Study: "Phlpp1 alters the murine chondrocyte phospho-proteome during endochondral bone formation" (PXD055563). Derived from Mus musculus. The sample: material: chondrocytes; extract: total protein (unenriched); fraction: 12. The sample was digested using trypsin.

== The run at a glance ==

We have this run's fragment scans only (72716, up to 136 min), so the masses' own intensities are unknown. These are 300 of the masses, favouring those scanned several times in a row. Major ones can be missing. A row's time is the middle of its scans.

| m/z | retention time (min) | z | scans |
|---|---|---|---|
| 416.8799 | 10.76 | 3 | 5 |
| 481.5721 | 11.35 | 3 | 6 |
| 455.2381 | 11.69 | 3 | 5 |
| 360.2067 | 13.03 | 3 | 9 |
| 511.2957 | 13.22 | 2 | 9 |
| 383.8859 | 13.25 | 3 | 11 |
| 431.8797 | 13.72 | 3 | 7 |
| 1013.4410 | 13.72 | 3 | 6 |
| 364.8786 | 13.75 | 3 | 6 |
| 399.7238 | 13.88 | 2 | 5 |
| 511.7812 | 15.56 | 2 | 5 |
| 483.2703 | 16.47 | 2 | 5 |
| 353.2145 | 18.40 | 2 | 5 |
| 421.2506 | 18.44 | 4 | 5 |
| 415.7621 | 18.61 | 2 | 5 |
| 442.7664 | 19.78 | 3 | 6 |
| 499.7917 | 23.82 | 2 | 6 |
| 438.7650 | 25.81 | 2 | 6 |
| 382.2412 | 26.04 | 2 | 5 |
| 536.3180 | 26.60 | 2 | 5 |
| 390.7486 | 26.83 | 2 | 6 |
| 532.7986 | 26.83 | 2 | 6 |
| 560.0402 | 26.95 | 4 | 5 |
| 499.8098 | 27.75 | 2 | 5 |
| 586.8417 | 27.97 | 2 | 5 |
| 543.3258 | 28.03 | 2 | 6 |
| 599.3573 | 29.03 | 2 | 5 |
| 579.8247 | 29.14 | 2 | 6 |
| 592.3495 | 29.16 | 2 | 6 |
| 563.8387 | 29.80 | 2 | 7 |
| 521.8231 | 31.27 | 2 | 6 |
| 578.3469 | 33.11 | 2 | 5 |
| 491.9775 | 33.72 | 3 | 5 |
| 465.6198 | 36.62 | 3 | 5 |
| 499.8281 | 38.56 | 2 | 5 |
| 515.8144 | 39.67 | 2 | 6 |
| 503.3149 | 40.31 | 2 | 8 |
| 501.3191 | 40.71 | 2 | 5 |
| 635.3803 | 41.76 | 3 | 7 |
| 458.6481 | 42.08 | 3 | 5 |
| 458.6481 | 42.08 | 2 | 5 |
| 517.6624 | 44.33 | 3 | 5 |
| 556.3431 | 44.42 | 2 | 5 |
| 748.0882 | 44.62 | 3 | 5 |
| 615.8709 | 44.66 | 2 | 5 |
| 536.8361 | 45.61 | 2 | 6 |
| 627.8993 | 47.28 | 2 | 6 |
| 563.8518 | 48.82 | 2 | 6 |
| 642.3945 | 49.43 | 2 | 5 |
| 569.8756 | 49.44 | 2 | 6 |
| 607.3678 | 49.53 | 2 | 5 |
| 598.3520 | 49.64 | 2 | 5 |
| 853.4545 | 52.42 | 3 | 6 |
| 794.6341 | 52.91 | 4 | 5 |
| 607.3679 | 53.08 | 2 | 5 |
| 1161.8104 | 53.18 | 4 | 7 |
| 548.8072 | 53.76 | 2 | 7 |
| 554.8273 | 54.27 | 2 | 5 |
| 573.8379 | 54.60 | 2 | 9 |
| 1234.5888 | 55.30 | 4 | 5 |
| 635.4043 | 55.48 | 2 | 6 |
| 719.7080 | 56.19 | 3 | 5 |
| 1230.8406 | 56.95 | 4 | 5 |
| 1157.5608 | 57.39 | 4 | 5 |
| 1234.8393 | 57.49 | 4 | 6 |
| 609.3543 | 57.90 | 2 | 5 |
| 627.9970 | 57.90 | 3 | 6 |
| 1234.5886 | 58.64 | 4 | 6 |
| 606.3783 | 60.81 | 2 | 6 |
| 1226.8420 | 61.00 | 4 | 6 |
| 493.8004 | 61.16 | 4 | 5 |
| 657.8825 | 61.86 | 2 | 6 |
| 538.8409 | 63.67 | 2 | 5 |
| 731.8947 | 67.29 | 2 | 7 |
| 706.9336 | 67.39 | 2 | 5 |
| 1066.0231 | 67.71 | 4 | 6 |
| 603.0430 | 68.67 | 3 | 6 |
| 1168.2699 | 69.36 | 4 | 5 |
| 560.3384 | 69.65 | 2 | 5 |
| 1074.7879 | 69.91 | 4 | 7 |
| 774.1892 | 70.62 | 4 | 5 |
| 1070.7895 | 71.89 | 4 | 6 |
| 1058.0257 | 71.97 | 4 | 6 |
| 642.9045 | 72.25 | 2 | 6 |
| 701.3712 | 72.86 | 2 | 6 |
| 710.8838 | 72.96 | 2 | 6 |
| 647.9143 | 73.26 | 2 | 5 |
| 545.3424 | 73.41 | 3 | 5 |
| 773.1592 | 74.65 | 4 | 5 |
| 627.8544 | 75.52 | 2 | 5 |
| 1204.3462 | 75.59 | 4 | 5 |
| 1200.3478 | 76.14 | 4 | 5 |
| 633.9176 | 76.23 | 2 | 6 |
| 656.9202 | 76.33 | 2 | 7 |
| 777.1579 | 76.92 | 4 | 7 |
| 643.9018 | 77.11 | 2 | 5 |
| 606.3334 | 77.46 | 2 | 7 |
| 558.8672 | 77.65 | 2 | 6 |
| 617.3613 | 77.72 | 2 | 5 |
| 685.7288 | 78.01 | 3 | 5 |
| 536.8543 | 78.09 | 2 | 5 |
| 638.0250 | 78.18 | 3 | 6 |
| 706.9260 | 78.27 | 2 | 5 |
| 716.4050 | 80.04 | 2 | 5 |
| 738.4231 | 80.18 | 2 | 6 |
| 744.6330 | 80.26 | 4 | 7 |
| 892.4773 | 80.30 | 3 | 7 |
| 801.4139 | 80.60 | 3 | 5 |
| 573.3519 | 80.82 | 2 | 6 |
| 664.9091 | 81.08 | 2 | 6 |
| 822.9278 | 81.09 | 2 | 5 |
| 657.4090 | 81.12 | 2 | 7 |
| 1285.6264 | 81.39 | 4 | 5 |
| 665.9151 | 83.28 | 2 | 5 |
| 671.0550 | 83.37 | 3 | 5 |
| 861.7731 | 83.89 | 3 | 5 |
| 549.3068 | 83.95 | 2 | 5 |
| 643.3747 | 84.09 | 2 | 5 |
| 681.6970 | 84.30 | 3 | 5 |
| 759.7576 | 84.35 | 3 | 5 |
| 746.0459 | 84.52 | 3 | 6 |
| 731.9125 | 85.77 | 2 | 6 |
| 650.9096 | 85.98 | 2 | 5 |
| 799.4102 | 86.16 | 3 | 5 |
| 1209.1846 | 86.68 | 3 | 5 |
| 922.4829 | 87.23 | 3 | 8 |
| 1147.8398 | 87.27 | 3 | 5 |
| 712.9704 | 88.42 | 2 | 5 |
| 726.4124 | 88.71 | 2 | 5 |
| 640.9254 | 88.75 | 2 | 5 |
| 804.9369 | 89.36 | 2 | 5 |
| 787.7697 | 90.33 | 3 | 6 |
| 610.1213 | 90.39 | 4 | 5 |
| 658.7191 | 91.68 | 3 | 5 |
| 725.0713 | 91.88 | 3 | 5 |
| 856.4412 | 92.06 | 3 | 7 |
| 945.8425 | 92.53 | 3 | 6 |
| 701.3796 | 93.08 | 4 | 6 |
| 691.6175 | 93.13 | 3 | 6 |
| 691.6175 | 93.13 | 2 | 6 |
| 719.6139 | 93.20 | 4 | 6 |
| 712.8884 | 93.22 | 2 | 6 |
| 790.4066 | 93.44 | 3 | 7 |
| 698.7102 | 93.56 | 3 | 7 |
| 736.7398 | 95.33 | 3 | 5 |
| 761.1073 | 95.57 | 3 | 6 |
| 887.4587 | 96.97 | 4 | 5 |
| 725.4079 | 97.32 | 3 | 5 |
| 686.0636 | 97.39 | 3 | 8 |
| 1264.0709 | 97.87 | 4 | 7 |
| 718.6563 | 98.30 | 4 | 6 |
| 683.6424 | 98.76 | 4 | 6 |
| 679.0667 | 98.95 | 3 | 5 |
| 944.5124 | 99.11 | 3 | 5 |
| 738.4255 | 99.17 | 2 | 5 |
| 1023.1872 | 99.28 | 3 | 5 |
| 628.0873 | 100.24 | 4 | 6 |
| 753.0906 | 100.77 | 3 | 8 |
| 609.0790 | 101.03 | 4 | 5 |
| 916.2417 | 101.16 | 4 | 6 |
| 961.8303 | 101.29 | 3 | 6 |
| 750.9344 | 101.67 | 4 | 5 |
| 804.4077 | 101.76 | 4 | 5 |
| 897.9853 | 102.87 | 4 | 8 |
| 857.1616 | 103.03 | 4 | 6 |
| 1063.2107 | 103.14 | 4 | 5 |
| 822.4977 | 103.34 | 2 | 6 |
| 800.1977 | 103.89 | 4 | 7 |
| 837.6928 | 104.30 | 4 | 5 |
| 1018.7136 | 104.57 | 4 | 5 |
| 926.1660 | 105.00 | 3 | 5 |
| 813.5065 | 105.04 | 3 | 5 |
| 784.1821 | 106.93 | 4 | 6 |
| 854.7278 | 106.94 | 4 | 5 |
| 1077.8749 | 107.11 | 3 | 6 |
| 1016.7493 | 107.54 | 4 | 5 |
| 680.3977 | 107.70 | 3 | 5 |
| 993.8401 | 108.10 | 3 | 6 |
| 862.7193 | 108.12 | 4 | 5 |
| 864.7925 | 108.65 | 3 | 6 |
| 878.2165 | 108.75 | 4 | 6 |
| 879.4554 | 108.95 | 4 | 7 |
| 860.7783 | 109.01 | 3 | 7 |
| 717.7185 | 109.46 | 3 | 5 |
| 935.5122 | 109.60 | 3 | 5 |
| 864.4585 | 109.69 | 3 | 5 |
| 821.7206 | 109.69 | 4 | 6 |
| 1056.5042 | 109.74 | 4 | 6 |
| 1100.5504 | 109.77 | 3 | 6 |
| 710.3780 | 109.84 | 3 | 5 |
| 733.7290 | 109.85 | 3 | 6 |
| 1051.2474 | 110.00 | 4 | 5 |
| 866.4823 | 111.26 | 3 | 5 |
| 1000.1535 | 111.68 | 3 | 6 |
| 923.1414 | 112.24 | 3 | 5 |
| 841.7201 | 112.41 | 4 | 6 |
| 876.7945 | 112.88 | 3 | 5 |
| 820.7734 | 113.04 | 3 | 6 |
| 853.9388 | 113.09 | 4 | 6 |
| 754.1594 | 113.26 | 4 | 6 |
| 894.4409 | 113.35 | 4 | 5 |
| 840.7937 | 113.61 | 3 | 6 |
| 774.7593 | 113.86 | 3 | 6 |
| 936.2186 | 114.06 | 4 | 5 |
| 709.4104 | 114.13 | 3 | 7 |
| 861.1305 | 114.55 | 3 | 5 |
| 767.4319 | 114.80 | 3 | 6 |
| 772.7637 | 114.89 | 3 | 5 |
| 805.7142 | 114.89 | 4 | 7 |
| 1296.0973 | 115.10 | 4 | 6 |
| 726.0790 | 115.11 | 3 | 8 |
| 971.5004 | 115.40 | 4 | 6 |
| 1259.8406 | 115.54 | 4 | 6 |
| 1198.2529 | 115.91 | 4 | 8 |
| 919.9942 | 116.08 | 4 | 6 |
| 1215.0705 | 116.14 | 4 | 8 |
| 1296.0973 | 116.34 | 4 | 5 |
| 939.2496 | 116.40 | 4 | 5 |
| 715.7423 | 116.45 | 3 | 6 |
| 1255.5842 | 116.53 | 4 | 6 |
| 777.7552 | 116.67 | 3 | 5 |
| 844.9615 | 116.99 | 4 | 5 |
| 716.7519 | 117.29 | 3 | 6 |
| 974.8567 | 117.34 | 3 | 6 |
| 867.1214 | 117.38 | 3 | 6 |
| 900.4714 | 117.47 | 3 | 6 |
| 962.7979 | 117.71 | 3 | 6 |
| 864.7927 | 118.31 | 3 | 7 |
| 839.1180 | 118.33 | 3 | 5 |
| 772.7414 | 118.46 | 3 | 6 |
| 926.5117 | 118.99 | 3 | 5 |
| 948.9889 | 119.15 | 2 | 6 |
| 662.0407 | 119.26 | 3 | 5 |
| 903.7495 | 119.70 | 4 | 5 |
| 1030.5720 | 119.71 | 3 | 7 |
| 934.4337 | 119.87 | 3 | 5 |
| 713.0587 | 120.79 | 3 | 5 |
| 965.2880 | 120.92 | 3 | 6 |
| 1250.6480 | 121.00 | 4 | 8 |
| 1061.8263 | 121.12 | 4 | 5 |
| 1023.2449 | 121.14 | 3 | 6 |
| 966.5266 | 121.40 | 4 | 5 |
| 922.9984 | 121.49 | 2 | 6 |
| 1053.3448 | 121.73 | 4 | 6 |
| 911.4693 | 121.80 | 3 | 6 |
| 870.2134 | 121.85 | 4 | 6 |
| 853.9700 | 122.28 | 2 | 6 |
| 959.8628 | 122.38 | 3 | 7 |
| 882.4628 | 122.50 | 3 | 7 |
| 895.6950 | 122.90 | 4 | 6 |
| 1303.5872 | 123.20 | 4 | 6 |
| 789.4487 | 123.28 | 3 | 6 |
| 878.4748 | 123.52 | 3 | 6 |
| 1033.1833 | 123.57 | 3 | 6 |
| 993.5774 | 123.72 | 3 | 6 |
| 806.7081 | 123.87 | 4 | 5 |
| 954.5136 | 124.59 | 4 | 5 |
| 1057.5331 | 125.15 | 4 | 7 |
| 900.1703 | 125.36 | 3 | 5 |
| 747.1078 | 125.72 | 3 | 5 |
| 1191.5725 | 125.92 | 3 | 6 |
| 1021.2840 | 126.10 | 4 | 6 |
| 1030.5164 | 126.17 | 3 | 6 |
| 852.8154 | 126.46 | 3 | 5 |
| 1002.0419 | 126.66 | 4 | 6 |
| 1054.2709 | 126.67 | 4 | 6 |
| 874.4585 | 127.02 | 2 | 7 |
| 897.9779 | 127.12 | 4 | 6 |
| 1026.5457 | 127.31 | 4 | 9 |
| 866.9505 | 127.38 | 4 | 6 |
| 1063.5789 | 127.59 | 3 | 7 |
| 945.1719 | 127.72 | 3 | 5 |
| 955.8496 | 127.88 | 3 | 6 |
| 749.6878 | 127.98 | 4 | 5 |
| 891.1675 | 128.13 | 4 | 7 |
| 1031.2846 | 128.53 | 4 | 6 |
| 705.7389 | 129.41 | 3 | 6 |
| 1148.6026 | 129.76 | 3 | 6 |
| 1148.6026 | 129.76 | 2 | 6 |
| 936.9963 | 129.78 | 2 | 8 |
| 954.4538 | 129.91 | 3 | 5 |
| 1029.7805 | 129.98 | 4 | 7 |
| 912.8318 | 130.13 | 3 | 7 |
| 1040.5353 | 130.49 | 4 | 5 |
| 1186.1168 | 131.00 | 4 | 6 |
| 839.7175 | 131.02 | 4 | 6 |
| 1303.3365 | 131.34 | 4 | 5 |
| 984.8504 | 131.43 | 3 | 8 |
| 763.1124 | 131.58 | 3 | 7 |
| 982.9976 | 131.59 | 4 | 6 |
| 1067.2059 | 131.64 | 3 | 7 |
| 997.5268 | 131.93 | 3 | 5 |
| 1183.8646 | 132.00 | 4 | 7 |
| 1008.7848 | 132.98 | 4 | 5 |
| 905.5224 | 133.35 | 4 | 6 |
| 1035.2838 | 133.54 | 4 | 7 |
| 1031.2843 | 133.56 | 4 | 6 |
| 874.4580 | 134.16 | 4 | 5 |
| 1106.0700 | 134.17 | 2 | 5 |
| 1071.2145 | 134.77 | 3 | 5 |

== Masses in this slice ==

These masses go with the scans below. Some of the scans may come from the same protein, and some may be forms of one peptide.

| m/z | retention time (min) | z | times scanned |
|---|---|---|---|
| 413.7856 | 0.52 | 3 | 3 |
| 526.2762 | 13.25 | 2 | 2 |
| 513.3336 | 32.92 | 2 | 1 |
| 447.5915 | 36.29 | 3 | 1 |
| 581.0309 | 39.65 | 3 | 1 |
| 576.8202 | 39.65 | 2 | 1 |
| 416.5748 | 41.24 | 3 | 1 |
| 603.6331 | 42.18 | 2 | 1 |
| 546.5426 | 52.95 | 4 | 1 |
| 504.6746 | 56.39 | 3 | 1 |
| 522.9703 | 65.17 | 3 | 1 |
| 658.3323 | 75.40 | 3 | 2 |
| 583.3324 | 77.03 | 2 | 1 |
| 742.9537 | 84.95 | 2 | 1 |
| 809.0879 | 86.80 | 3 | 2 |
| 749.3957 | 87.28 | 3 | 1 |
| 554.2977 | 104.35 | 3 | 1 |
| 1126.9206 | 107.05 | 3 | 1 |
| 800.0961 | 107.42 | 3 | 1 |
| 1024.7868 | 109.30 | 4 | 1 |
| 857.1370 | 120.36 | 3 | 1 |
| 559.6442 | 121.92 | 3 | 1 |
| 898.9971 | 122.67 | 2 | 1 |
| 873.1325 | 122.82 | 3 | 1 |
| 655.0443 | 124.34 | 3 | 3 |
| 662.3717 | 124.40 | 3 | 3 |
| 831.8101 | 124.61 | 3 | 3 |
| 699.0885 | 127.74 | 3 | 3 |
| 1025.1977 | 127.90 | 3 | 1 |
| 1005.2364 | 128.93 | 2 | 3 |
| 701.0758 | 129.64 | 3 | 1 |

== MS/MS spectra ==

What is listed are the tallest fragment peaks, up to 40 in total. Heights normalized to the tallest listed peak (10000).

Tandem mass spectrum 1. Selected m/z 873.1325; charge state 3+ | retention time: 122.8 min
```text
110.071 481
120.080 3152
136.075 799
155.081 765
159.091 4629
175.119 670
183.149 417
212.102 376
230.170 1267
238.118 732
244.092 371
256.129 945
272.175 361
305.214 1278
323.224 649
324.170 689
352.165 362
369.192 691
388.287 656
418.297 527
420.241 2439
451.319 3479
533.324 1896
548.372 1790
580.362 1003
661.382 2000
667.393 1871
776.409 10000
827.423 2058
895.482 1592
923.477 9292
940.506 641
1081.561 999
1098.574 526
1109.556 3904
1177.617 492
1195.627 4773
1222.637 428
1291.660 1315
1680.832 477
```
Peak annotations: 120.080 is immonium F; 155.081 is int PG; 159.091 is immonium W; 238.118 is int PGT-H2O; 244.092 is int QD; 256.129 is int PGT; 305.214 is cleaved tag; 420.241 is b1; 451.319 is y1; 533.324 is b2; 580.362 is y2; 661.382 is b3; 667.393 is y3; 776.409 is b4; 827.423 is y4; 895.482 is a5; 923.477 is b5; 940.506 is y5; 1081.561 is a6; 1098.574 is y7; 1109.556 is b6; 1177.617 is y8-H2O; 1195.627 is y8; 1222.637 is b7; 1291.660 is b8-H2O
Peptide: [TMTpro]-DIQDFWISLPGTLC[Carbamidomethyl]SEK[TMTpro] (confident, 99%)
From: Glypican-1 (Gpc1, Q9QZF2)

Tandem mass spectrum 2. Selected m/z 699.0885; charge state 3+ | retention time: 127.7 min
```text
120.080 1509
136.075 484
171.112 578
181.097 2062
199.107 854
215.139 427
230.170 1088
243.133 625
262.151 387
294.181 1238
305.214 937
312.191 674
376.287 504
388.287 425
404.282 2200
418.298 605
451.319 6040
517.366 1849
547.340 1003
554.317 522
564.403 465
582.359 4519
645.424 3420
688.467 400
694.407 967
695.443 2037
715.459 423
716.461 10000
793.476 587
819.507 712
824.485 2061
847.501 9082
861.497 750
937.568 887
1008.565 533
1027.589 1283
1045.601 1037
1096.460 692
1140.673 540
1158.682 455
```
Peak annotations: 171.112 is int PT-CO; 181.097 is int PT-H2O; 199.107 is int PT; 215.139 is int TL; 243.133 is int IE; 294.181 is int PTL-H2O; 305.214 is cleaved tag; 312.191 is int PTL; 376.287 is a1; 404.282 is b1; 451.319 is y1; 517.366 is b2; 554.317 is int PTLIE; 582.359 is y2; 645.424 is b3; 688.467 is a4; 695.443 is y3; 716.461 is b4; 819.507 is a5; 824.485 is y4; 847.501 is b5; 937.568 is y5; 1027.589 is b7-H2O; 1045.601 is b7; 1140.673 is b8-H2O; 1158.682 is b8
Peptide: [TMTpro]-VIQAMPTLIELMK[TMTpro] (confident, 99%)
From: Importin subunit beta-1 (Kpnb1, P70168)

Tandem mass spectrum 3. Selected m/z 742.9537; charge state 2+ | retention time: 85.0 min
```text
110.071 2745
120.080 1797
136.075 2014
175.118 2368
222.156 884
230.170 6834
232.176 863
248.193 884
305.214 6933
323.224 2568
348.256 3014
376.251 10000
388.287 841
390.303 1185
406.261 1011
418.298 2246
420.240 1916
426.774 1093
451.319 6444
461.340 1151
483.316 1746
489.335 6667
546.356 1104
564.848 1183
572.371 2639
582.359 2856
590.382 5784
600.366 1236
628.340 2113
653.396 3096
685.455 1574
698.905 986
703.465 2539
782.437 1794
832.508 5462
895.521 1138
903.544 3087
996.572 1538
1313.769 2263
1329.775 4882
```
Peak annotations: 305.214 is cleaved tag; 348.256 is a1; 376.251 is b1; 451.319 is y1; 461.340 is a2; 489.335 is b2; 572.371 is b3-H2O; 582.359 is y2; 590.382 is b3; 653.396 is y3; 685.455 is b4-H2O; 703.465 is b4; 782.437 is y4; 832.508 is b5; 895.521 is y5; 903.544 is b6; 996.572 is y6
Peptide: [TMTpro]-AITIEAMK[TMTpro] (confident, 99%)
From: Importin subunit beta-1 (Kpnb1, P70168)

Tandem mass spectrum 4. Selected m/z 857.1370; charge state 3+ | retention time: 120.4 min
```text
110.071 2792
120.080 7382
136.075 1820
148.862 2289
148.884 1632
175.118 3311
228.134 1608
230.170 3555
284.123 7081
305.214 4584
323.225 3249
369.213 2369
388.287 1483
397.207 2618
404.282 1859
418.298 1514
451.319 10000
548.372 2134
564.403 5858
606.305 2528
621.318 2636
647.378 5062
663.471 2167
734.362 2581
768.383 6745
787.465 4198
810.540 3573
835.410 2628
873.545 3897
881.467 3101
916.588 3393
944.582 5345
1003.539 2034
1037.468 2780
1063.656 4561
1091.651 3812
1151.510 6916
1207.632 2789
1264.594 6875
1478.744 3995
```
Peak annotations: 120.080 is immonium F; 175.118 is y1; 305.214 is cleaved tag; 647.378 is b3; 787.465 is y7; 873.545 is b5; 916.588 is a6; 944.582 is b6; 1003.539 is y9; 1063.656 is a7; 1091.651 is b7; 1207.632 is y11; 1478.744 is y14
Peptide: [TMTpro]-RADILAFPSSGFTDLAEIVSR (fairly confident, 90%)
From: Patatin-like phospholipase domain-containing protein 6 (Pnpla6, Q3TRM4)

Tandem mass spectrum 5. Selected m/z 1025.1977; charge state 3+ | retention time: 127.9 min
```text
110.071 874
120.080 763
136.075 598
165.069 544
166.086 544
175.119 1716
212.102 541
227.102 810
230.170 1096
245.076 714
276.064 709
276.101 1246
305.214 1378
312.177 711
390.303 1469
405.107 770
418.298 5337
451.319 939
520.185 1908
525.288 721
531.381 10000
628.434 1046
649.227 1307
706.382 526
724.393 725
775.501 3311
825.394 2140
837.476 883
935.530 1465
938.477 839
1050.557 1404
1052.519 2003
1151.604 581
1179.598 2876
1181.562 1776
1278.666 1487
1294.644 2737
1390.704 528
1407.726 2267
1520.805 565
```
Peak annotations: 110.071 is immonium H; 120.080 is immonium F; 175.119 is y1; 245.076 is int DE; 276.064 is int C[Carbamidomethyl]D; 276.101 is int M[Oxidation]Q; 305.214 is cleaved tag; 312.177 is y2; 390.303 is a1; 405.107 is int C[Carbamidomethyl]DE; 418.298 is b1; 520.185 is int PFC[Carbamidomethyl]D; 525.288 is y4; 531.381 is b2; 628.434 is b3; 649.227 is int PFC[Carbamidomethyl]DE; 775.501 is b4; 825.394 is y7; 935.530 is b5; 938.477 is y8; 1050.557 is b6; 1052.519 is y9; 1151.604 is a7; 1179.598 is b7; 1181.562 is y10; 1278.666 is b8; 1294.644 is y11; 1390.704 is y12-NH3; 1407.726 is y12; 1520.805 is y13
Peptide: [TMTpro]-ILPFC[Carbamidomethyl]DEVM[Oxidation]QLLLENLGNENVHR (confident, 99%)
From: Importin subunit beta-1 (Kpnb1, P70168)

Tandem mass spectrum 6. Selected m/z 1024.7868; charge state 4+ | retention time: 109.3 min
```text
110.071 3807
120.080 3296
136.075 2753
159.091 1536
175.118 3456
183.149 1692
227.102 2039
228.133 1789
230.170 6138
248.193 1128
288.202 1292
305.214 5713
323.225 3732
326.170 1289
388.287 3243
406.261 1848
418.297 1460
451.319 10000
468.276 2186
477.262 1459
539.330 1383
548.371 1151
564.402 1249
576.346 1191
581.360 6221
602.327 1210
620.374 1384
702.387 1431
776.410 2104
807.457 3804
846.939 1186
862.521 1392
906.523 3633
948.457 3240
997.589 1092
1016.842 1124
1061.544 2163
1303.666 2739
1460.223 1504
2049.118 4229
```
Peak annotations: 136.075 is immonium Y; 175.118 is y1; 288.202 is y2; 305.214 is cleaved tag; 326.170 is int PEV; 468.276 is b1; 581.360 is b2; 807.457 is b4; 906.523 is b5
Peptide: [TMTpro]-YLPEVMGDGLANQINNPEVEVDITK[TMTpro]PDM[Oxidation]TIR (tentative, 40%) or [TMTpro]-YLPEVM[Oxidation]GDGLANQINNPEVEVDITK[TMTpro]PDMTIR (doubtful, 20%)
The fragments leave the site open.
From: Glypican-1 (Gpc1, Q9QZF2), if the peptide is right

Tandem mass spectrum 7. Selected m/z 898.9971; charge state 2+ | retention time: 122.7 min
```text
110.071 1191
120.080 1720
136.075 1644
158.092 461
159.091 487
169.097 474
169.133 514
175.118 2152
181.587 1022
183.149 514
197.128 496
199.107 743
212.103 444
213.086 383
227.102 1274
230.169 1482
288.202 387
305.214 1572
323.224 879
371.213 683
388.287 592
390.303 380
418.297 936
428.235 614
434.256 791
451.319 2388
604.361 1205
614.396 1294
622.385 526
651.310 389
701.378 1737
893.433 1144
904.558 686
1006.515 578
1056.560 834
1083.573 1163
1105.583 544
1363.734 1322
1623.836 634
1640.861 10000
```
Peak annotations: 136.075 is immonium Y; 158.092 is y1-NH3; 175.118 is y1; 288.202 is y2; 305.214 is cleaved tag; 434.256 is b1; 651.310 is b3; 893.433 is b5; 904.558 is y7; 1006.515 is b6; 1105.583 is b7; 1363.734 is y11
Peptide: [TMTpro]-EGC[Carbamidomethyl]LEIVLQYLR (confident, 99%)
From: HEAT repeat-containing protein 3 (Heatr3, Q8BQM4)

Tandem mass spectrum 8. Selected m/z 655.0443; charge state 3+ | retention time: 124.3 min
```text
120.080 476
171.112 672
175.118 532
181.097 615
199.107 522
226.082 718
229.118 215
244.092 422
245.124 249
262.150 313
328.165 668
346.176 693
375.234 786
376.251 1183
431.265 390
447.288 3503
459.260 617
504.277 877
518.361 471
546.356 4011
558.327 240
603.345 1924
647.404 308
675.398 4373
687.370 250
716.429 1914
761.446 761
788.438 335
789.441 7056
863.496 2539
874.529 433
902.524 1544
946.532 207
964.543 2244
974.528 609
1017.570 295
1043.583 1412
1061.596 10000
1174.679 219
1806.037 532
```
Peak annotations: 120.080 is immonium F; 171.112 is int AV; 175.118 is y1; 181.097 is int PT-H2O; 199.107 is int PT; 226.082 is int EN-H2O; 229.118 is int VE; 244.092 is int EN; 245.124 is y2-NH3; 262.150 is y2; 328.165 is int PTF-H2O; 346.176 is int PTF; 375.234 is y3; 376.251 is b1; 447.288 is b2; 459.260 is int LPTF; 504.277 is y4; 518.361 is a3; 546.356 is b3; 558.327 is int PTFLV; 603.345 is y5; 647.404 is a4; 675.398 is b4; 687.370 is int PTFLVE; 716.429 is y6; 761.446 is a5; 789.441 is b5; 863.496 is y7; 874.529 is a6; 902.524 is b6; 946.532 is y8-H2O; 964.543 is y8; 1043.583 is y9-H2O; 1061.596 is y9; 1174.679 is y10
Peptide: [TMTpro]-AAVENLPTFLVELSR (confident, 99%)
From: Importin subunit beta-1 (Kpnb1, P70168)

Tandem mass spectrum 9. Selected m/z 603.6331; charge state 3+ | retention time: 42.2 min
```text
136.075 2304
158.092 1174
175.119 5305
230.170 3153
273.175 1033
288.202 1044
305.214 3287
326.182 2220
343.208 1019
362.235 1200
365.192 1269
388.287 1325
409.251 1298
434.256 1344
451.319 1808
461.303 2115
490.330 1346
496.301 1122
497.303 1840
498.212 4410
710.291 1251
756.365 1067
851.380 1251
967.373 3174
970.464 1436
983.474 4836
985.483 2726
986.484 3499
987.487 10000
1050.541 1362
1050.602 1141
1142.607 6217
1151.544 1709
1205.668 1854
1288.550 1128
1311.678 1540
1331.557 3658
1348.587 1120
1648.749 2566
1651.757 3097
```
Peak annotations: 136.075 is immonium Y; 158.092 is y1-NH3; 175.119 is y1; 305.214 is cleaved tag; 362.235 is b1; 461.303 is b2; 498.212 is y3; 710.291 is y5; 967.373 is y7; 1311.678 is b10; 1331.557 is y11-NH3; 1348.587 is y11
Peptide: [TMTpro]-GVPGARPC[Carbamidomethyl]PDYC[Carbamidomethyl]R (confident, 99%)
From: Glypican-1 (Gpc1, Q9QZF2)

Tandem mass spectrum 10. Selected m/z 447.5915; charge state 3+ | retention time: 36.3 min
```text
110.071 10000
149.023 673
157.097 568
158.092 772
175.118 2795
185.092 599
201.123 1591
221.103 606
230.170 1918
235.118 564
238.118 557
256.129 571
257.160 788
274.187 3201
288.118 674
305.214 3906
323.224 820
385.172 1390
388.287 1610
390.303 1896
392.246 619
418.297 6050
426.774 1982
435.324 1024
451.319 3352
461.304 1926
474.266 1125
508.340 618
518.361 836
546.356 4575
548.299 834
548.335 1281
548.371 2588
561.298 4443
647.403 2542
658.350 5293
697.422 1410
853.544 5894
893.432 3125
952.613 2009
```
Peak annotations: 110.071 is immonium H; 157.097 is int PS-CO; 158.092 is y1-NH3; 175.118 is y1; 185.092 is int PS; 235.118 is int HP; 238.118 is int PSA-H2O; 256.129 is int PSA; 257.160 is y2-NH3; 274.187 is y2; 288.118 is int SAE; 305.214 is cleaved tag; 385.172 is int PSAE; 390.303 is a1; 418.297 is b1; 474.266 is y4; 518.361 is a2; 546.356 is b2; 561.298 is y5; 658.350 is y6
Peptide: [TMTpro]-LQHPSAEVR (confident, 99%)
From: HEAT repeat-containing protein 3 (Heatr3, Q8BQM4)

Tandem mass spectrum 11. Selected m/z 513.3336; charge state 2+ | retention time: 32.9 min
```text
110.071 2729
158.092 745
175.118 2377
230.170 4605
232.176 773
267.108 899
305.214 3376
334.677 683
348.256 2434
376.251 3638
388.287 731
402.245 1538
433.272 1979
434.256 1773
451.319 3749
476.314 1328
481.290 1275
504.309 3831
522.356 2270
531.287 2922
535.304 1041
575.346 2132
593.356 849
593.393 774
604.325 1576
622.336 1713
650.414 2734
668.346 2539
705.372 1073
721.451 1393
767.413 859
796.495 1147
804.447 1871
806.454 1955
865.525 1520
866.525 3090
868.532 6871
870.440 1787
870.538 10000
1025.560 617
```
Peak annotations: -
Peptide: unassigned
A peptide near this m/z would explain some peaks: [TMTpro]-ETSM[Oxidation]VHELNR (3+), giving 175.118 is y1; 402.245 is y3; 531.287 is y4; 535.304 is b2; 622.336 is b3; 668.346 is y5; 767.413 is y6

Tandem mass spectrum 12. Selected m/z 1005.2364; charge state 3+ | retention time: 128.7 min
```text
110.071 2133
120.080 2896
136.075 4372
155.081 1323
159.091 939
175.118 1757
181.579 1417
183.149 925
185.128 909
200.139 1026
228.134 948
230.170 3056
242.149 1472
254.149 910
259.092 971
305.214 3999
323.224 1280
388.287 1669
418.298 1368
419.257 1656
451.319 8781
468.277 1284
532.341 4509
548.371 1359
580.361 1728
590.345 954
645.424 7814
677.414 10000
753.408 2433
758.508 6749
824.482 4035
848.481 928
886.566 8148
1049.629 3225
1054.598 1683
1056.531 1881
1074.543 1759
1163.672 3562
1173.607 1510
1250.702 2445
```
Peak annotations: -
Peptide: no peptide assigned
A peptide near this m/z would explain some peaks: [TMTpro]-NLLLQYNSGEELAVNIIFPEK[TMTpro] (3+), giving 451.319 is y1; 532.341 is b2; 580.361 is y2; 645.424 is b3; 677.414 is y3; 758.508 is b4; 824.482 is y4; 886.566 is b5; 1049.629 is b6; 1163.672 is b7; 1250.702 is b8

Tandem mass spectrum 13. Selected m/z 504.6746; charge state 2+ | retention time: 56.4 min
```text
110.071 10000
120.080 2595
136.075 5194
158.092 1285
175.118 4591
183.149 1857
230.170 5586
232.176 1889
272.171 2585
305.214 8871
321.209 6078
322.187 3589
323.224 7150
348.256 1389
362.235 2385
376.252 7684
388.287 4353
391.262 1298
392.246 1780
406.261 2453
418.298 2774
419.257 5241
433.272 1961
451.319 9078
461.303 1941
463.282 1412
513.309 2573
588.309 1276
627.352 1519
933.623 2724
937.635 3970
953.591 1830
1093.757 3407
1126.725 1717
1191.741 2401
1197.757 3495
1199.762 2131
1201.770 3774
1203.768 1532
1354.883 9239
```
Peak annotations: -
Peptide: no confident match

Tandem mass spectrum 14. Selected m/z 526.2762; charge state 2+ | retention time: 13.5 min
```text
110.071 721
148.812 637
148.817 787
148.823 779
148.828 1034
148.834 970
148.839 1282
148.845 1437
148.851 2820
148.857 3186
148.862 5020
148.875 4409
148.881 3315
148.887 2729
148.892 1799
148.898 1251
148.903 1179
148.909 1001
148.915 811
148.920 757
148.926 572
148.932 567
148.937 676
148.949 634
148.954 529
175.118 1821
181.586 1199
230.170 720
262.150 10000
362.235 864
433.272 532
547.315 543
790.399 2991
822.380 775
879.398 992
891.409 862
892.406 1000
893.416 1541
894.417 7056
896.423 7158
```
Peak annotations: 175.118 is y1; 262.150 is y2; 362.235 is b1; 433.272 is b2; 547.315 is b3; 790.399 is b5
Peptide: [TMTpro]-GANQDSR (tentative, 50%)
From: Store-operated calcium entry regulator STIMATE (Stimate, Q3UF25), if the peptide is right

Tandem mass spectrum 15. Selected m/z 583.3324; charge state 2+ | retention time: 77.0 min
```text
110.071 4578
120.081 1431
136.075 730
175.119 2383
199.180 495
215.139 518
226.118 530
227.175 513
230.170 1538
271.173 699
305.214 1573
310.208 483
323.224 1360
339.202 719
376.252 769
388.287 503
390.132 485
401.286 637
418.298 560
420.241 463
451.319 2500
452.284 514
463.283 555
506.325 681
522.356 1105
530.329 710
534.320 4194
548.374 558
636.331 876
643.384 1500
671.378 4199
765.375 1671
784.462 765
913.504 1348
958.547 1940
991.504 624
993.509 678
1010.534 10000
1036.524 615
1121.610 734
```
Peak annotations: 175.119 is y1; 271.173 is y2-NH3; 305.214 is cleaved tag; 376.252 is b1; 401.286 is y3; 530.329 is y4; 636.331 is b3; 765.375 is b4
Peptide: [TMTpro]-AMEEILR (fairly confident, 85%) or [TMTpro]-AMEELLR (doubtful, 5%)
I/L variants: identical fragment masses.
From: Rab GTPase-activating protein 1-like (Rabgap1l, A6H6A9) (or a close relative)

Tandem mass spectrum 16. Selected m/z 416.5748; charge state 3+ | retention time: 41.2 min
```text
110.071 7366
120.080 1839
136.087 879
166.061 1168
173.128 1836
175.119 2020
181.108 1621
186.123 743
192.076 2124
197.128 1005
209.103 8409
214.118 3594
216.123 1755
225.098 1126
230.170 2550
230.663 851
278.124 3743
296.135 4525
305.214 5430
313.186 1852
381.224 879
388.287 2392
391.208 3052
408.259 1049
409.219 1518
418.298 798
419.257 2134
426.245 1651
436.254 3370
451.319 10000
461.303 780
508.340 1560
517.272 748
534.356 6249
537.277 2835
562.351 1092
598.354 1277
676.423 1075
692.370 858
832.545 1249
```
Peak annotations: 110.071 is immonium H; 181.108 is a2; 209.103 is b2; 225.098 is int HS; 278.124 is b3-H2O; 296.135 is b3; 305.214 is cleaved tag; 381.224 is a4; 391.208 is b4-H2O; 409.219 is b4; 451.319 is y1; 534.356 is y2-CH4SO; 537.277 is b5; 598.354 is y2
Peptide: AHSIQIM[Oxidation]K[TMTpro] (confident, 99%)
From: Large ribosomal subunit protein eL20 (Rpl18a, P62717)

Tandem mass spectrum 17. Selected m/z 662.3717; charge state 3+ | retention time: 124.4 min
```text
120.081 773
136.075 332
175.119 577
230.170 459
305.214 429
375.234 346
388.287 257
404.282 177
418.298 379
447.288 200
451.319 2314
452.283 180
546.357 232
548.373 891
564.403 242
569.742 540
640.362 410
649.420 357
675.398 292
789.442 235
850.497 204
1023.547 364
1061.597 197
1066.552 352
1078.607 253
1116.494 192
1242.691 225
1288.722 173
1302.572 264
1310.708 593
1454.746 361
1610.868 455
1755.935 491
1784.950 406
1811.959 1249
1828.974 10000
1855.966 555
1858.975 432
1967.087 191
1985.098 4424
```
Peak annotations: -
Peptide: none found

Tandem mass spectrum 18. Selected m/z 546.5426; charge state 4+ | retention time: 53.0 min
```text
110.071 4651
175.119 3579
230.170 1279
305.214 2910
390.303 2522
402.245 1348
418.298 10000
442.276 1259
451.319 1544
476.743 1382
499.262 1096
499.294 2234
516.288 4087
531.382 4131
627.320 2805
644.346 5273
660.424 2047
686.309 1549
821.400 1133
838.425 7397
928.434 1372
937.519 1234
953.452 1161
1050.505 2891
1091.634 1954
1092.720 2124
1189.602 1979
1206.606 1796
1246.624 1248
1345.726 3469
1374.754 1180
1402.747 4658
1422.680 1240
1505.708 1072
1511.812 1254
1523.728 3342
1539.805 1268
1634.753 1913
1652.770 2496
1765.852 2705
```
Peak annotations: 110.071 is immonium H; 175.119 is y1; 305.214 is cleaved tag; 390.303 is a1; 402.245 is y3; 418.298 is b1; 499.262 is y4-NH3; 516.288 is y4; 531.382 is b2; 627.320 is y5-NH3; 644.346 is y5; 660.424 is b3; 821.400 is y7-NH3; 838.425 is y7; 953.452 is y8; 1050.505 is y9; 1206.606 is y10; 1345.726 is b9; 1374.754 is a10; 1402.747 is b10; 1422.680 is y12; 1505.708 is y13-H2O; 1511.812 is a11; 1523.728 is y13; 1539.805 is b11; 1634.753 is y14-H2O; 1652.770 is y14; 1765.852 is y15
Peptide: [TMTpro]-LLETTDRPDGHQNNLR (confident, 99%)
From: Importin subunit beta-1 (Kpnb1, P70168)

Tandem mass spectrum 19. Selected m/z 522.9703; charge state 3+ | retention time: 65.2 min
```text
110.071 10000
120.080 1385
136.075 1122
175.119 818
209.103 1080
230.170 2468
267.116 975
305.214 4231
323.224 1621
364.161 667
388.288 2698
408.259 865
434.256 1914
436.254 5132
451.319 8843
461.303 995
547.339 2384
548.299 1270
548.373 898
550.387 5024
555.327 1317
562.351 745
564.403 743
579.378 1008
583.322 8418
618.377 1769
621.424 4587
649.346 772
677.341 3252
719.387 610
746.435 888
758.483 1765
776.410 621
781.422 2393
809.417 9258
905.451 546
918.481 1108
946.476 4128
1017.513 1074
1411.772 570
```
Peak annotations: 110.071 is immonium H; 120.080 is immonium F; 209.103 is int HA; 305.214 is cleaved tag; 364.161 is int PEH; 408.259 is a1; 436.254 is b1; 451.319 is y1; 550.387 is y2; 555.327 is a2; 583.322 is b2; 621.424 is y3; 758.483 is y4; 781.422 is a4; 809.417 is b4; 918.481 is a5; 946.476 is b5; 1017.513 is b6
Peptide: [TMTpro]-MFPEHAVK[TMTpro] (confident, 99%)
From: Probable RNA-binding protein 19 (Rbm19, Q8R3C6)

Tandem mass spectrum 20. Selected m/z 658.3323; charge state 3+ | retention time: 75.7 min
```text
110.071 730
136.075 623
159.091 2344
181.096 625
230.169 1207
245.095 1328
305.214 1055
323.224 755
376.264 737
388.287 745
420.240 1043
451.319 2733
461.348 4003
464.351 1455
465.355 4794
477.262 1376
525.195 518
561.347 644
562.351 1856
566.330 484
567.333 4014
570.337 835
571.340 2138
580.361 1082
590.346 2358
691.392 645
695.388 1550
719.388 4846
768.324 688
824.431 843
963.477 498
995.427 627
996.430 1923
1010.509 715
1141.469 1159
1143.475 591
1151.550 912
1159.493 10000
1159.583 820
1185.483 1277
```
Peak annotations: 159.091 is immonium W; 305.214 is cleaved tag; 420.240 is b1; 451.319 is y1; 477.262 is b2; 562.351 is a3; 580.361 is y2; 590.346 is b3; 691.392 is a4; 695.388 is y3; 719.388 is b4; 824.431 is y4; 963.477 is b6; 1010.509 is y5
Peptide: [TMTpro]-DGIEPM[Oxidation]WEDEK[TMTpro] (confident, 99%)
From: Eukaryotic translation initiation factor 4E (Eif4e, P63073)

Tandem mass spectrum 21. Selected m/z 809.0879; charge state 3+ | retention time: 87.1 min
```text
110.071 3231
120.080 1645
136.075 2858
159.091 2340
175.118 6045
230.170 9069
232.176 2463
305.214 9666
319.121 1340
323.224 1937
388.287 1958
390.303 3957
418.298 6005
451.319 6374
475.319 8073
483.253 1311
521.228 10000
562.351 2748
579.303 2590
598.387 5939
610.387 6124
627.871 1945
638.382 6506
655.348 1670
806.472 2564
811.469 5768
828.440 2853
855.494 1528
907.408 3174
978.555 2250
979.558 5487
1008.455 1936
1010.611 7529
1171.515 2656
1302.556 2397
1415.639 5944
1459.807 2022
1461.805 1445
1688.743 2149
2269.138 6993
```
Peak annotations: 136.075 is immonium Y; 159.091 is immonium W; 175.118 is y1; 305.214 is cleaved tag; 521.228 is y3; 562.351 is b5++; 627.871 is b6++; 907.408 is y7; 1008.455 is y8; 1010.611 is b4; 1171.515 is y9; 1302.556 is y10; 1415.639 is y11; 1688.743 is y14
Peptide: [TMTpro]-K[TMTpro]GTDIMYTGTLDC[Carbamidomethyl]WR (confident, 99%)
From: ADP/ATP translocase 2 (Slc25a5, P51881)

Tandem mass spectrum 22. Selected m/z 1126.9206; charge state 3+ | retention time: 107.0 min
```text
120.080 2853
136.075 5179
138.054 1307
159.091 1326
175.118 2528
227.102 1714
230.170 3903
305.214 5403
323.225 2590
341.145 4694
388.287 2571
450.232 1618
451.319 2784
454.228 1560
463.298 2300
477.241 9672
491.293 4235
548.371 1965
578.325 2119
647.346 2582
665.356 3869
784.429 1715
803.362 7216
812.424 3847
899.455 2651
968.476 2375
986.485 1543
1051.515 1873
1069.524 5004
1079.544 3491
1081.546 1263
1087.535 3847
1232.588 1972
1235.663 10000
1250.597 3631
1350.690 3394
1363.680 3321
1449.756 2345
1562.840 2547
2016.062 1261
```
Peak annotations: 120.080 is immonium F; 136.075 is immonium Y; 159.091 is immonium W; 175.118 is y1; 227.102 is int PE; 305.214 is cleaved tag; 341.145 is int PEN; 454.228 is int LPEN; 463.298 is a1; 477.241 is y4; 491.293 is b1; 578.325 is b2; 647.346 is b3-H2O; 665.356 is b3; 784.429 is a4; 803.362 is y7; 812.424 is b4; 899.455 is b5; 968.476 is b6-H2O; 986.485 is b6; 1069.524 is b7-H2O; 1087.535 is b7; 1232.588 is b8-H2O; 1235.663 is y8; 1250.597 is b8; 1350.690 is y9; 1363.680 is b9; 1449.756 is y10; 1562.840 is y11; 2016.062 is y15
Peptide: [TMTpro]-WSSFSSTYLPENILVDK[TMTpro]PNDQSSR (confident, 99%)
From: Muskelin (Mkln1, O89050)

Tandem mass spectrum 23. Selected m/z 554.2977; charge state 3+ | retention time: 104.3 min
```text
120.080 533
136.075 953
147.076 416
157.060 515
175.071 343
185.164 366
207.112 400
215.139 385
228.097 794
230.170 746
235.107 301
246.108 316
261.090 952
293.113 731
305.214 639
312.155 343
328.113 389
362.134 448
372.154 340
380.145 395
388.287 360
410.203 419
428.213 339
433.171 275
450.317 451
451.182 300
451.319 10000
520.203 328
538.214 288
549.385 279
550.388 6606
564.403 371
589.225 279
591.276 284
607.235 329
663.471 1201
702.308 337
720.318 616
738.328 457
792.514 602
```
Peak annotations: 136.075 is immonium Y; 147.076 is a2; 157.060 is b2-H2O; 175.071 is b2; 207.112 is int AY-CO; 228.097 is b3-H2O; 235.107 is int AY; 246.108 is b3; 261.090 is int ME; 293.113 is int YE; 305.214 is cleaved tag; 362.134 is int YES-H2O; 380.145 is int YES; 451.182 is int SAYE; 451.319 is y1; 520.203 is b5-H2O; 538.214 is b5; 550.388 is y2; 607.235 is b6-H2O; 663.471 is y3; 720.318 is b7-H2O; 738.328 is b7; 792.514 is y4
Peptide: SSAYESLMEIVK[TMTpro] (confident, 99%)
From: Importin subunit beta-1 (Kpnb1, P70168)

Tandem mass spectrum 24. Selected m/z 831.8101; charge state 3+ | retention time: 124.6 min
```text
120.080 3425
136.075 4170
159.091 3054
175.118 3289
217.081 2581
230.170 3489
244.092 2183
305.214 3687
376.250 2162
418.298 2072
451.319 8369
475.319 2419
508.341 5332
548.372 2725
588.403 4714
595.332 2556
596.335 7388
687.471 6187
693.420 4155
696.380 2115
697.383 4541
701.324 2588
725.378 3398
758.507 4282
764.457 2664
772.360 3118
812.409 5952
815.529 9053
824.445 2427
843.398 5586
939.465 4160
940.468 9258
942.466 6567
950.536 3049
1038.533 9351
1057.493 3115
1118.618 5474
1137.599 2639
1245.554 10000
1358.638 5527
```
Peak annotations: 159.091 is immonium W; 305.214 is cleaved tag; 451.319 is y1; 475.319 is b2; 508.341 is y2; 588.403 is b3; 687.471 is b4; 693.420 is y4; 758.507 is b5; 764.457 is y5; 815.529 is b6; 950.536 is y6; 1118.618 is b9
Peptide: [TMTpro]-GLLVAGMGDVVNIWAGQGK[TMTpro] (confident, 98%)
From: WD repeat-containing protein 46 (Wdr46, Q9Z0H1)
Probable co-eluting peptide: [TMTpro]-AGYTDQVVIGMDVAASEFYR (3+), giving 175.118 is y1; 596.335 is b3; 697.383 is b4; 701.324 is y5; 772.360 is y6; 812.409 is b5; 843.398 is y7; 940.468 is b6; 942.466 is y8; 1057.493 is y9; 1245.554 is y11; 1358.638 is y12

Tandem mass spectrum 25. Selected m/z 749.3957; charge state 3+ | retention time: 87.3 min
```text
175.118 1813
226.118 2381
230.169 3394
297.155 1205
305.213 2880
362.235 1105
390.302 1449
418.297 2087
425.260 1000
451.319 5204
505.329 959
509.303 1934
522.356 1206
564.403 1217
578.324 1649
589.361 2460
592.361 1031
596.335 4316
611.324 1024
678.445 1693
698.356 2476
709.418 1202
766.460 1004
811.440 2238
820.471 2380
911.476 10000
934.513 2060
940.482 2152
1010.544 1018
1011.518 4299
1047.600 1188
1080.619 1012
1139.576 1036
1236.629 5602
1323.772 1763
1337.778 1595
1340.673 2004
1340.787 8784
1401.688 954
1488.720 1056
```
Peak annotations: 175.118 is y1; 226.118 is int PQ; 297.155 is int PQA; 305.213 is cleaved tag; 362.235 is b1; 425.260 is y3; 509.303 is b2; 578.324 is b3-H2O; 596.335 is b3; 611.324 is y5; 698.356 is y6; 709.418 is b4; 811.440 is y7; 911.476 is b6; 940.482 is y8; 1010.544 is b7; 1011.518 is y9; 1139.576 is y10; 1236.629 is y11
Peptide: [TMTpro]-GFSLSDVPQAEISGEHLR (confident, 99%)
From: Glypican-1 (Gpc1, Q9QZF2)
Probable co-eluting peptide: [TMTpro]-LSSLDNLK[TMTpro] (2+), giving 451.319 is y1; 505.329 is b2; 564.403 is y2; 592.361 is b3; 678.445 is y3; 820.471 is b5; 934.513 is b6; 1047.600 is b7; 1080.619 is y7

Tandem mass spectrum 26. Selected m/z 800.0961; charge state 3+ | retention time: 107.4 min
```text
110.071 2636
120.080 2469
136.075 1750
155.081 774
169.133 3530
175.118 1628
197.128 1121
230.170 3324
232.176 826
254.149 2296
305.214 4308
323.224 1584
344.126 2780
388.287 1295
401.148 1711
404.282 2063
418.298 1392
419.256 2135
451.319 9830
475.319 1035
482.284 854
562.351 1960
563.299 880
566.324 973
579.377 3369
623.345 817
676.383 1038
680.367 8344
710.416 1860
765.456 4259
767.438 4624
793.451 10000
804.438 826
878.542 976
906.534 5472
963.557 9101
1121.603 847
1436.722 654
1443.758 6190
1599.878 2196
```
Peak annotations: 120.080 is immonium F; 155.081 is int GP; 169.133 is int PV-CO; 197.128 is int PV; 254.149 is int PVG; 305.214 is cleaved tag; 344.126 is int PMD; 401.148 is int GPMD; 419.256 is b1; 451.319 is y1; 482.284 is y6++; 562.351 is y2-NH3; 566.324 is b2; 579.377 is y2; 623.345 is b3; 680.367 is b4; 710.416 is y3; 765.456 is a5; 767.438 is y4; 793.451 is b5; 878.542 is a6; 906.534 is b6; 963.557 is b7
Peptide: [TMTpro]-NFGGLLGPMDEPVGMQK[TMTpro] (confident, 99%)
From: Xylosyltransferase 1 (Xylt1, Q811B1)

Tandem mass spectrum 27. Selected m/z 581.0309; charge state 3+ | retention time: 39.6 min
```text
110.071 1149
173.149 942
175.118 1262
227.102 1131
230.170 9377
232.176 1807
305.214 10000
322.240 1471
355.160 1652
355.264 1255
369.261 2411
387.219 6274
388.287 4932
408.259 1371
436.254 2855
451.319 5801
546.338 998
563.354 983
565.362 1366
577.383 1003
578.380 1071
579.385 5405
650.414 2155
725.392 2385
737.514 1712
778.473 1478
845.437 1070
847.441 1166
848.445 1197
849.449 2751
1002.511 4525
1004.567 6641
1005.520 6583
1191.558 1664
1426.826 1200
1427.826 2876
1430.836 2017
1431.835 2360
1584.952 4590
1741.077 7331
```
Peak annotations: 305.214 is cleaved tag; 355.160 is int PEQ; 369.261 is b1++; 451.319 is y1; 546.338 is b4++; 650.414 is y3; 737.514 is b1; 778.473 is y4; 1004.567 is y6; 1741.077 is precursor
Peptide: [TMTpro]-K[TMTpro]PEQAQK[TMTpro] (confident, 99%)
From: Probable RNA-binding protein 19 (Rbm19, Q8R3C6)

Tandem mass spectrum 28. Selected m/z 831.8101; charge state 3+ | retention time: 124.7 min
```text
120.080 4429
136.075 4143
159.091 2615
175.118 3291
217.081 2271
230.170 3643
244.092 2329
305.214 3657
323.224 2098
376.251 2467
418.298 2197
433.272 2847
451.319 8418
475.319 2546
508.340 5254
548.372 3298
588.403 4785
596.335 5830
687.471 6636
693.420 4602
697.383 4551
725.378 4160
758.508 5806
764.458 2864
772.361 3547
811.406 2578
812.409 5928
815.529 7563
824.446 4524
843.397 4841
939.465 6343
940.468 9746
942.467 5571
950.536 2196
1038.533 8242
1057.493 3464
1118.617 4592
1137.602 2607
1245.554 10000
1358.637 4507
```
The same precursor as scan 24 and at about the same time. Shared peaks include scan 24's b5, b6, b9, y1, y2, y4, y5 and y6.
Peak annotations: 159.091 is immonium W; 305.214 is cleaved tag; 451.319 is y1; 475.319 is b2; 508.340 is y2; 588.403 is b3; 687.471 is b4; 693.420 is y4; 758.508 is b5; 764.458 is y5; 815.529 is b6; 950.536 is y6; 1118.617 is b9
Peptide: [TMTpro]-GLLVAGMGDVVNIWAGQGK[TMTpro] (confident, 98%)
From: WD repeat-containing protein 46 (Wdr46, Q9Z0H1)
Probable co-eluting peptide: [TMTpro]-AGYTDQVVIGMDVAASEFYR (3+), giving 175.118 is y1; 433.272 is b2; 596.335 is b3; 697.383 is b4; 772.361 is y6; 812.409 is b5; 843.397 is y7; 940.468 is b6; 942.467 is y8; 1057.493 is y9; 1245.554 is y11; 1358.637 is y12

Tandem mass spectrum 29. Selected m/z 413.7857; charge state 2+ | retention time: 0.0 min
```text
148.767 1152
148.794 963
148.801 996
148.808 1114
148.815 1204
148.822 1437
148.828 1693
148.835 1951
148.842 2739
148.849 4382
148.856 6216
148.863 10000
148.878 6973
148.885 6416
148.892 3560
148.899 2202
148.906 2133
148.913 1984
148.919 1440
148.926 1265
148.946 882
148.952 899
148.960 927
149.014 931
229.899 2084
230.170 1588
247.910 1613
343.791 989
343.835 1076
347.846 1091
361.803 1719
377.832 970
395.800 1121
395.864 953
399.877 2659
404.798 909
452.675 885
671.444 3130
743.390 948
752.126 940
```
Peak annotations: -
Peptide: no confident match

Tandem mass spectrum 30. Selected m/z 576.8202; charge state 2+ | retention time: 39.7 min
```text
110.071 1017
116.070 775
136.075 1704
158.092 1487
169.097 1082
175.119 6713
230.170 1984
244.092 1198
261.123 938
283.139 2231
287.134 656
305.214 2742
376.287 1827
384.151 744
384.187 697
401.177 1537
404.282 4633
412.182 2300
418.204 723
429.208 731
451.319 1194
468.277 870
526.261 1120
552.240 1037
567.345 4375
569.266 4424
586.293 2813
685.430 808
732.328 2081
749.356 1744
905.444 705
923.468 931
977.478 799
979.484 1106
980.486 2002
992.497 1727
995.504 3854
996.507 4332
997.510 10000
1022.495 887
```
Peak annotations: 136.075 is immonium Y; 158.092 is y1-NH3; 169.097 is int PA; 175.119 is y1; 244.092 is int NE; 261.123 is int YP; 283.139 is int PAN; 287.134 is y2-NH3; 305.214 is cleaved tag; 376.287 is a1; 401.177 is y3-NH3; 404.282 is b1; 412.182 is int PANE; 418.204 is y3; 567.345 is b2; 569.266 is y5-NH3; 586.293 is y5; 732.328 is y6-NH3; 749.356 is y6
Peptide: [TMTpro]-VYPANER (confident, 98%)
From: Rab GTPase-activating protein 1-like (Rabgap1l, A6H6A9)

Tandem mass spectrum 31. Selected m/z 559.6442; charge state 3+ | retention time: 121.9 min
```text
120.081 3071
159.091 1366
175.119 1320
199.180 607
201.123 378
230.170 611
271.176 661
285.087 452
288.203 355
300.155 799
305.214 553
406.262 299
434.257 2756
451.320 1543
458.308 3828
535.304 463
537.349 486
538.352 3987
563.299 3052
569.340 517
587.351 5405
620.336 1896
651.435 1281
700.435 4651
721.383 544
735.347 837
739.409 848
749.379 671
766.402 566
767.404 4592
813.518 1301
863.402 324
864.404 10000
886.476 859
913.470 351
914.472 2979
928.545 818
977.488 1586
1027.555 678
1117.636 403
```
Peak annotations: 159.091 is immonium W; 175.119 is y1; 271.176 is y2-NH3; 288.203 is y2; 300.155 is int IEG; 305.214 is cleaved tag; 406.262 is a1; 434.257 is b1; 458.308 is y4; 535.304 is a2; 563.299 is b2; 569.340 is y5-H2O; 587.351 is y5; 700.435 is y6; 721.383 is a3; 749.379 is b3; 813.518 is y7; 864.404 is b4; 928.545 is y8; 977.488 is b5
Peptide: [TMTpro]-EEWDIIEGLIR (confident, 99%)
From: 2,4-dienoyl-CoA reductase [(3E)-enoyl-CoA-producing], mitochondrial (Decr1, Q9CQ62)
Probable co-eluting peptide: [TMTpro]-EWFFLISK[TMTpro] (3+), giving 451.320 is y1; 538.352 is y2; 620.336 is b2; 651.435 is y3; 767.404 is b3; 914.472 is b4; 1027.555 is b5

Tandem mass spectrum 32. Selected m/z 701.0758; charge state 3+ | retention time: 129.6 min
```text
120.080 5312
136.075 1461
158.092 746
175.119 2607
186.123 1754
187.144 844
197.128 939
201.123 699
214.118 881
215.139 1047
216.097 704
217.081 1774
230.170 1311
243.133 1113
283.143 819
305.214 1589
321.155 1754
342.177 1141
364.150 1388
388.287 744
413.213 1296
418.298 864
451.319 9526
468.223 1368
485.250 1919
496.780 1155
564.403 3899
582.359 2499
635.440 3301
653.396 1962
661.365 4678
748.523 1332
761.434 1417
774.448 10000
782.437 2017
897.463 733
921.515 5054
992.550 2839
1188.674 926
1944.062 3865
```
Relative to scan 3, this peptide measures about 616.31 Da heavier. The peaks in common include that scan's y1, y2, y3 and y4. Shifted by that mass: scan 3's b1 to 992.550 (b7 here).
Peak annotations: 120.080 is immonium F; 187.144 is int IT-CO; 197.128 is int IT-H2O; 215.139 is int IT; 243.133 is int IE; 305.214 is cleaved tag; 451.319 is y1; 582.359 is y2; 653.396 is y3; 661.365 is b4; 774.448 is b5; 782.437 is y4; 921.515 is b6; 992.550 is b7; 1188.674 is b9-H2O
Peptide: [TMTpro]-MGPALFAITIEAMK[TMTpro] (confident, 99%)
From: Importin subunit beta-1 (Kpnb1, P70168)

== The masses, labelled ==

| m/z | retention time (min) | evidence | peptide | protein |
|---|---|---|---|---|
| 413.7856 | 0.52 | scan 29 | unknown | - |
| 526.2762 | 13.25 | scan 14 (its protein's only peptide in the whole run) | [TMTpro]-GANQDSR (only a guess) | Stimate, if the peptide is right (rests on one peptide) |
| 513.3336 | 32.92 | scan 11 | unknown | - |
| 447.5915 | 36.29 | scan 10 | [TMTpro]-LQHPSAEVR | Heatr3 |
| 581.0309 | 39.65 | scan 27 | [TMTpro]-K[TMTpro]PEQAQK[TMTpro] | Rbm19 |
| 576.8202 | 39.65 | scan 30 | [TMTpro]-VYPANER | Rabgap1l |
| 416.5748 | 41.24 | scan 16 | AHSIQIM[Oxidation]K[TMTpro] | Rpl18a |
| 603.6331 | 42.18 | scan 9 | [TMTpro]-GVPGARPC[Carbamidomethyl]PDYC[Carbamidomethyl]R | Gpc1 |
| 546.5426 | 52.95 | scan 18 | [TMTpro]-LLETTDRPDGHQNNLR | Kpnb1 |
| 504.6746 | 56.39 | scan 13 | unknown | - |
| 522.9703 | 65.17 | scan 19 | [TMTpro]-MFPEHAVK[TMTpro] | Rbm19 |
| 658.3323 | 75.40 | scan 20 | [TMTpro]-DGIEPM[Oxidation]WEDEK[TMTpro] | Eif4e |
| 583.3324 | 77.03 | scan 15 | [TMTpro]-AMEEILR | Rabgap1l (or a close relative) |
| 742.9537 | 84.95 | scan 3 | [TMTpro]-AITIEAMK[TMTpro] | Kpnb1 |
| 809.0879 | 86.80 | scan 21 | [TMTpro]-K[TMTpro]GTDIMYTGTLDC[Carbamidomethyl]WR | Slc25a5 |
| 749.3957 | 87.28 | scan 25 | [TMTpro]-GFSLSDVPQAEISGEHLR | Gpc1 |
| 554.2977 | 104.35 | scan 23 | SSAYESLMEIVK[TMTpro] | Kpnb1 |
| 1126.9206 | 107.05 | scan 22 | [TMTpro]-WSSFSSTYLPENILVDK[TMTpro]PNDQSSR | Mkln1 |
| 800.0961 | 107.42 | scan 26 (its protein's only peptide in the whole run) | [TMTpro]-NFGGLLGPMDEPVGMQK[TMTpro] | Xylt1 (rests on one peptide) |
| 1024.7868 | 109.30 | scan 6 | [TMTpro]-YLPEVMGDGLANQINNPEVEVDITK[TMTpro]PDM[Oxidation]TIR (only a guess) | Gpc1, if the peptide is right |
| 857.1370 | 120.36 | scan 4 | [TMTpro]-RADILAFPSSGFTDLAEIVSR | Pnpla6 |
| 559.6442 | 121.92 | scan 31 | [TMTpro]-EEWDIIEGLIR | Decr1 |
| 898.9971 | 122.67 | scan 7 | [TMTpro]-EGC[Carbamidomethyl]LEIVLQYLR | Heatr3 |
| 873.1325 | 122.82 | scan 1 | [TMTpro]-DIQDFWISLPGTLC[Carbamidomethyl]SEK[TMTpro] | Gpc1 |
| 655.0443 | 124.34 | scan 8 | [TMTpro]-AAVENLPTFLVELSR | Kpnb1 |
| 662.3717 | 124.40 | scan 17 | unknown | - |
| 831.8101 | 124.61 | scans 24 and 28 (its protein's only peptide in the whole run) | [TMTpro]-GLLVAGMGDVVNIWAGQGK[TMTpro] | Wdr46 (rests on one peptide) |
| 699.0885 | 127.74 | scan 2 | [TMTpro]-VIQAMPTLIELMK[TMTpro] | Kpnb1 |
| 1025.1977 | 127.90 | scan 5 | [TMTpro]-ILPFC[Carbamidomethyl]DEVM[Oxidation]QLLLENLGNENVHR | Kpnb1 |
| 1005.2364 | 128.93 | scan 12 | unknown | - |
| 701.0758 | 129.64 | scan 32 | [TMTpro]-MGPALFAITIEAMK[TMTpro] | Kpnb1 |

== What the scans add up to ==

- Scans 1, 9 and 25: 3 peptides of Glypican-1 (Gpc1, Q9QZF2). These scans cover residues 43-60, 260-272 and 387-403 of its 557 residues. Scan 6 may belong here too.
- Scans 2, 3, 5, 8, 18, 23 and 32: 7 peptides of Importin subunit beta-1 (Kpnb1, P70168). These scans cover residues 28-42, 256-269, 406-418, 510-537 and 685-707 of its 876 residues.
- Scans 7 and 10: 2 peptides of HEAT repeat-containing protein 3 (Heatr3, Q8BQM4). These scans cover residues 47-55 and 183-194 of its 679 residues.
- Scans 15 and 30: 2 peptides of Rab GTPase-activating protein 1-like (Rabgap1l, A6H6A9). These scans cover residues 58-64 and 416-422 of its 815 residues. 1 of the peptides could also come from a close relative.
- Scans 19 and 27: 2 peptides of Probable RNA-binding protein 19 (Rbm19, Q8R3C6). These scans cover residues 449-456 and 775-781 of its 952 residues.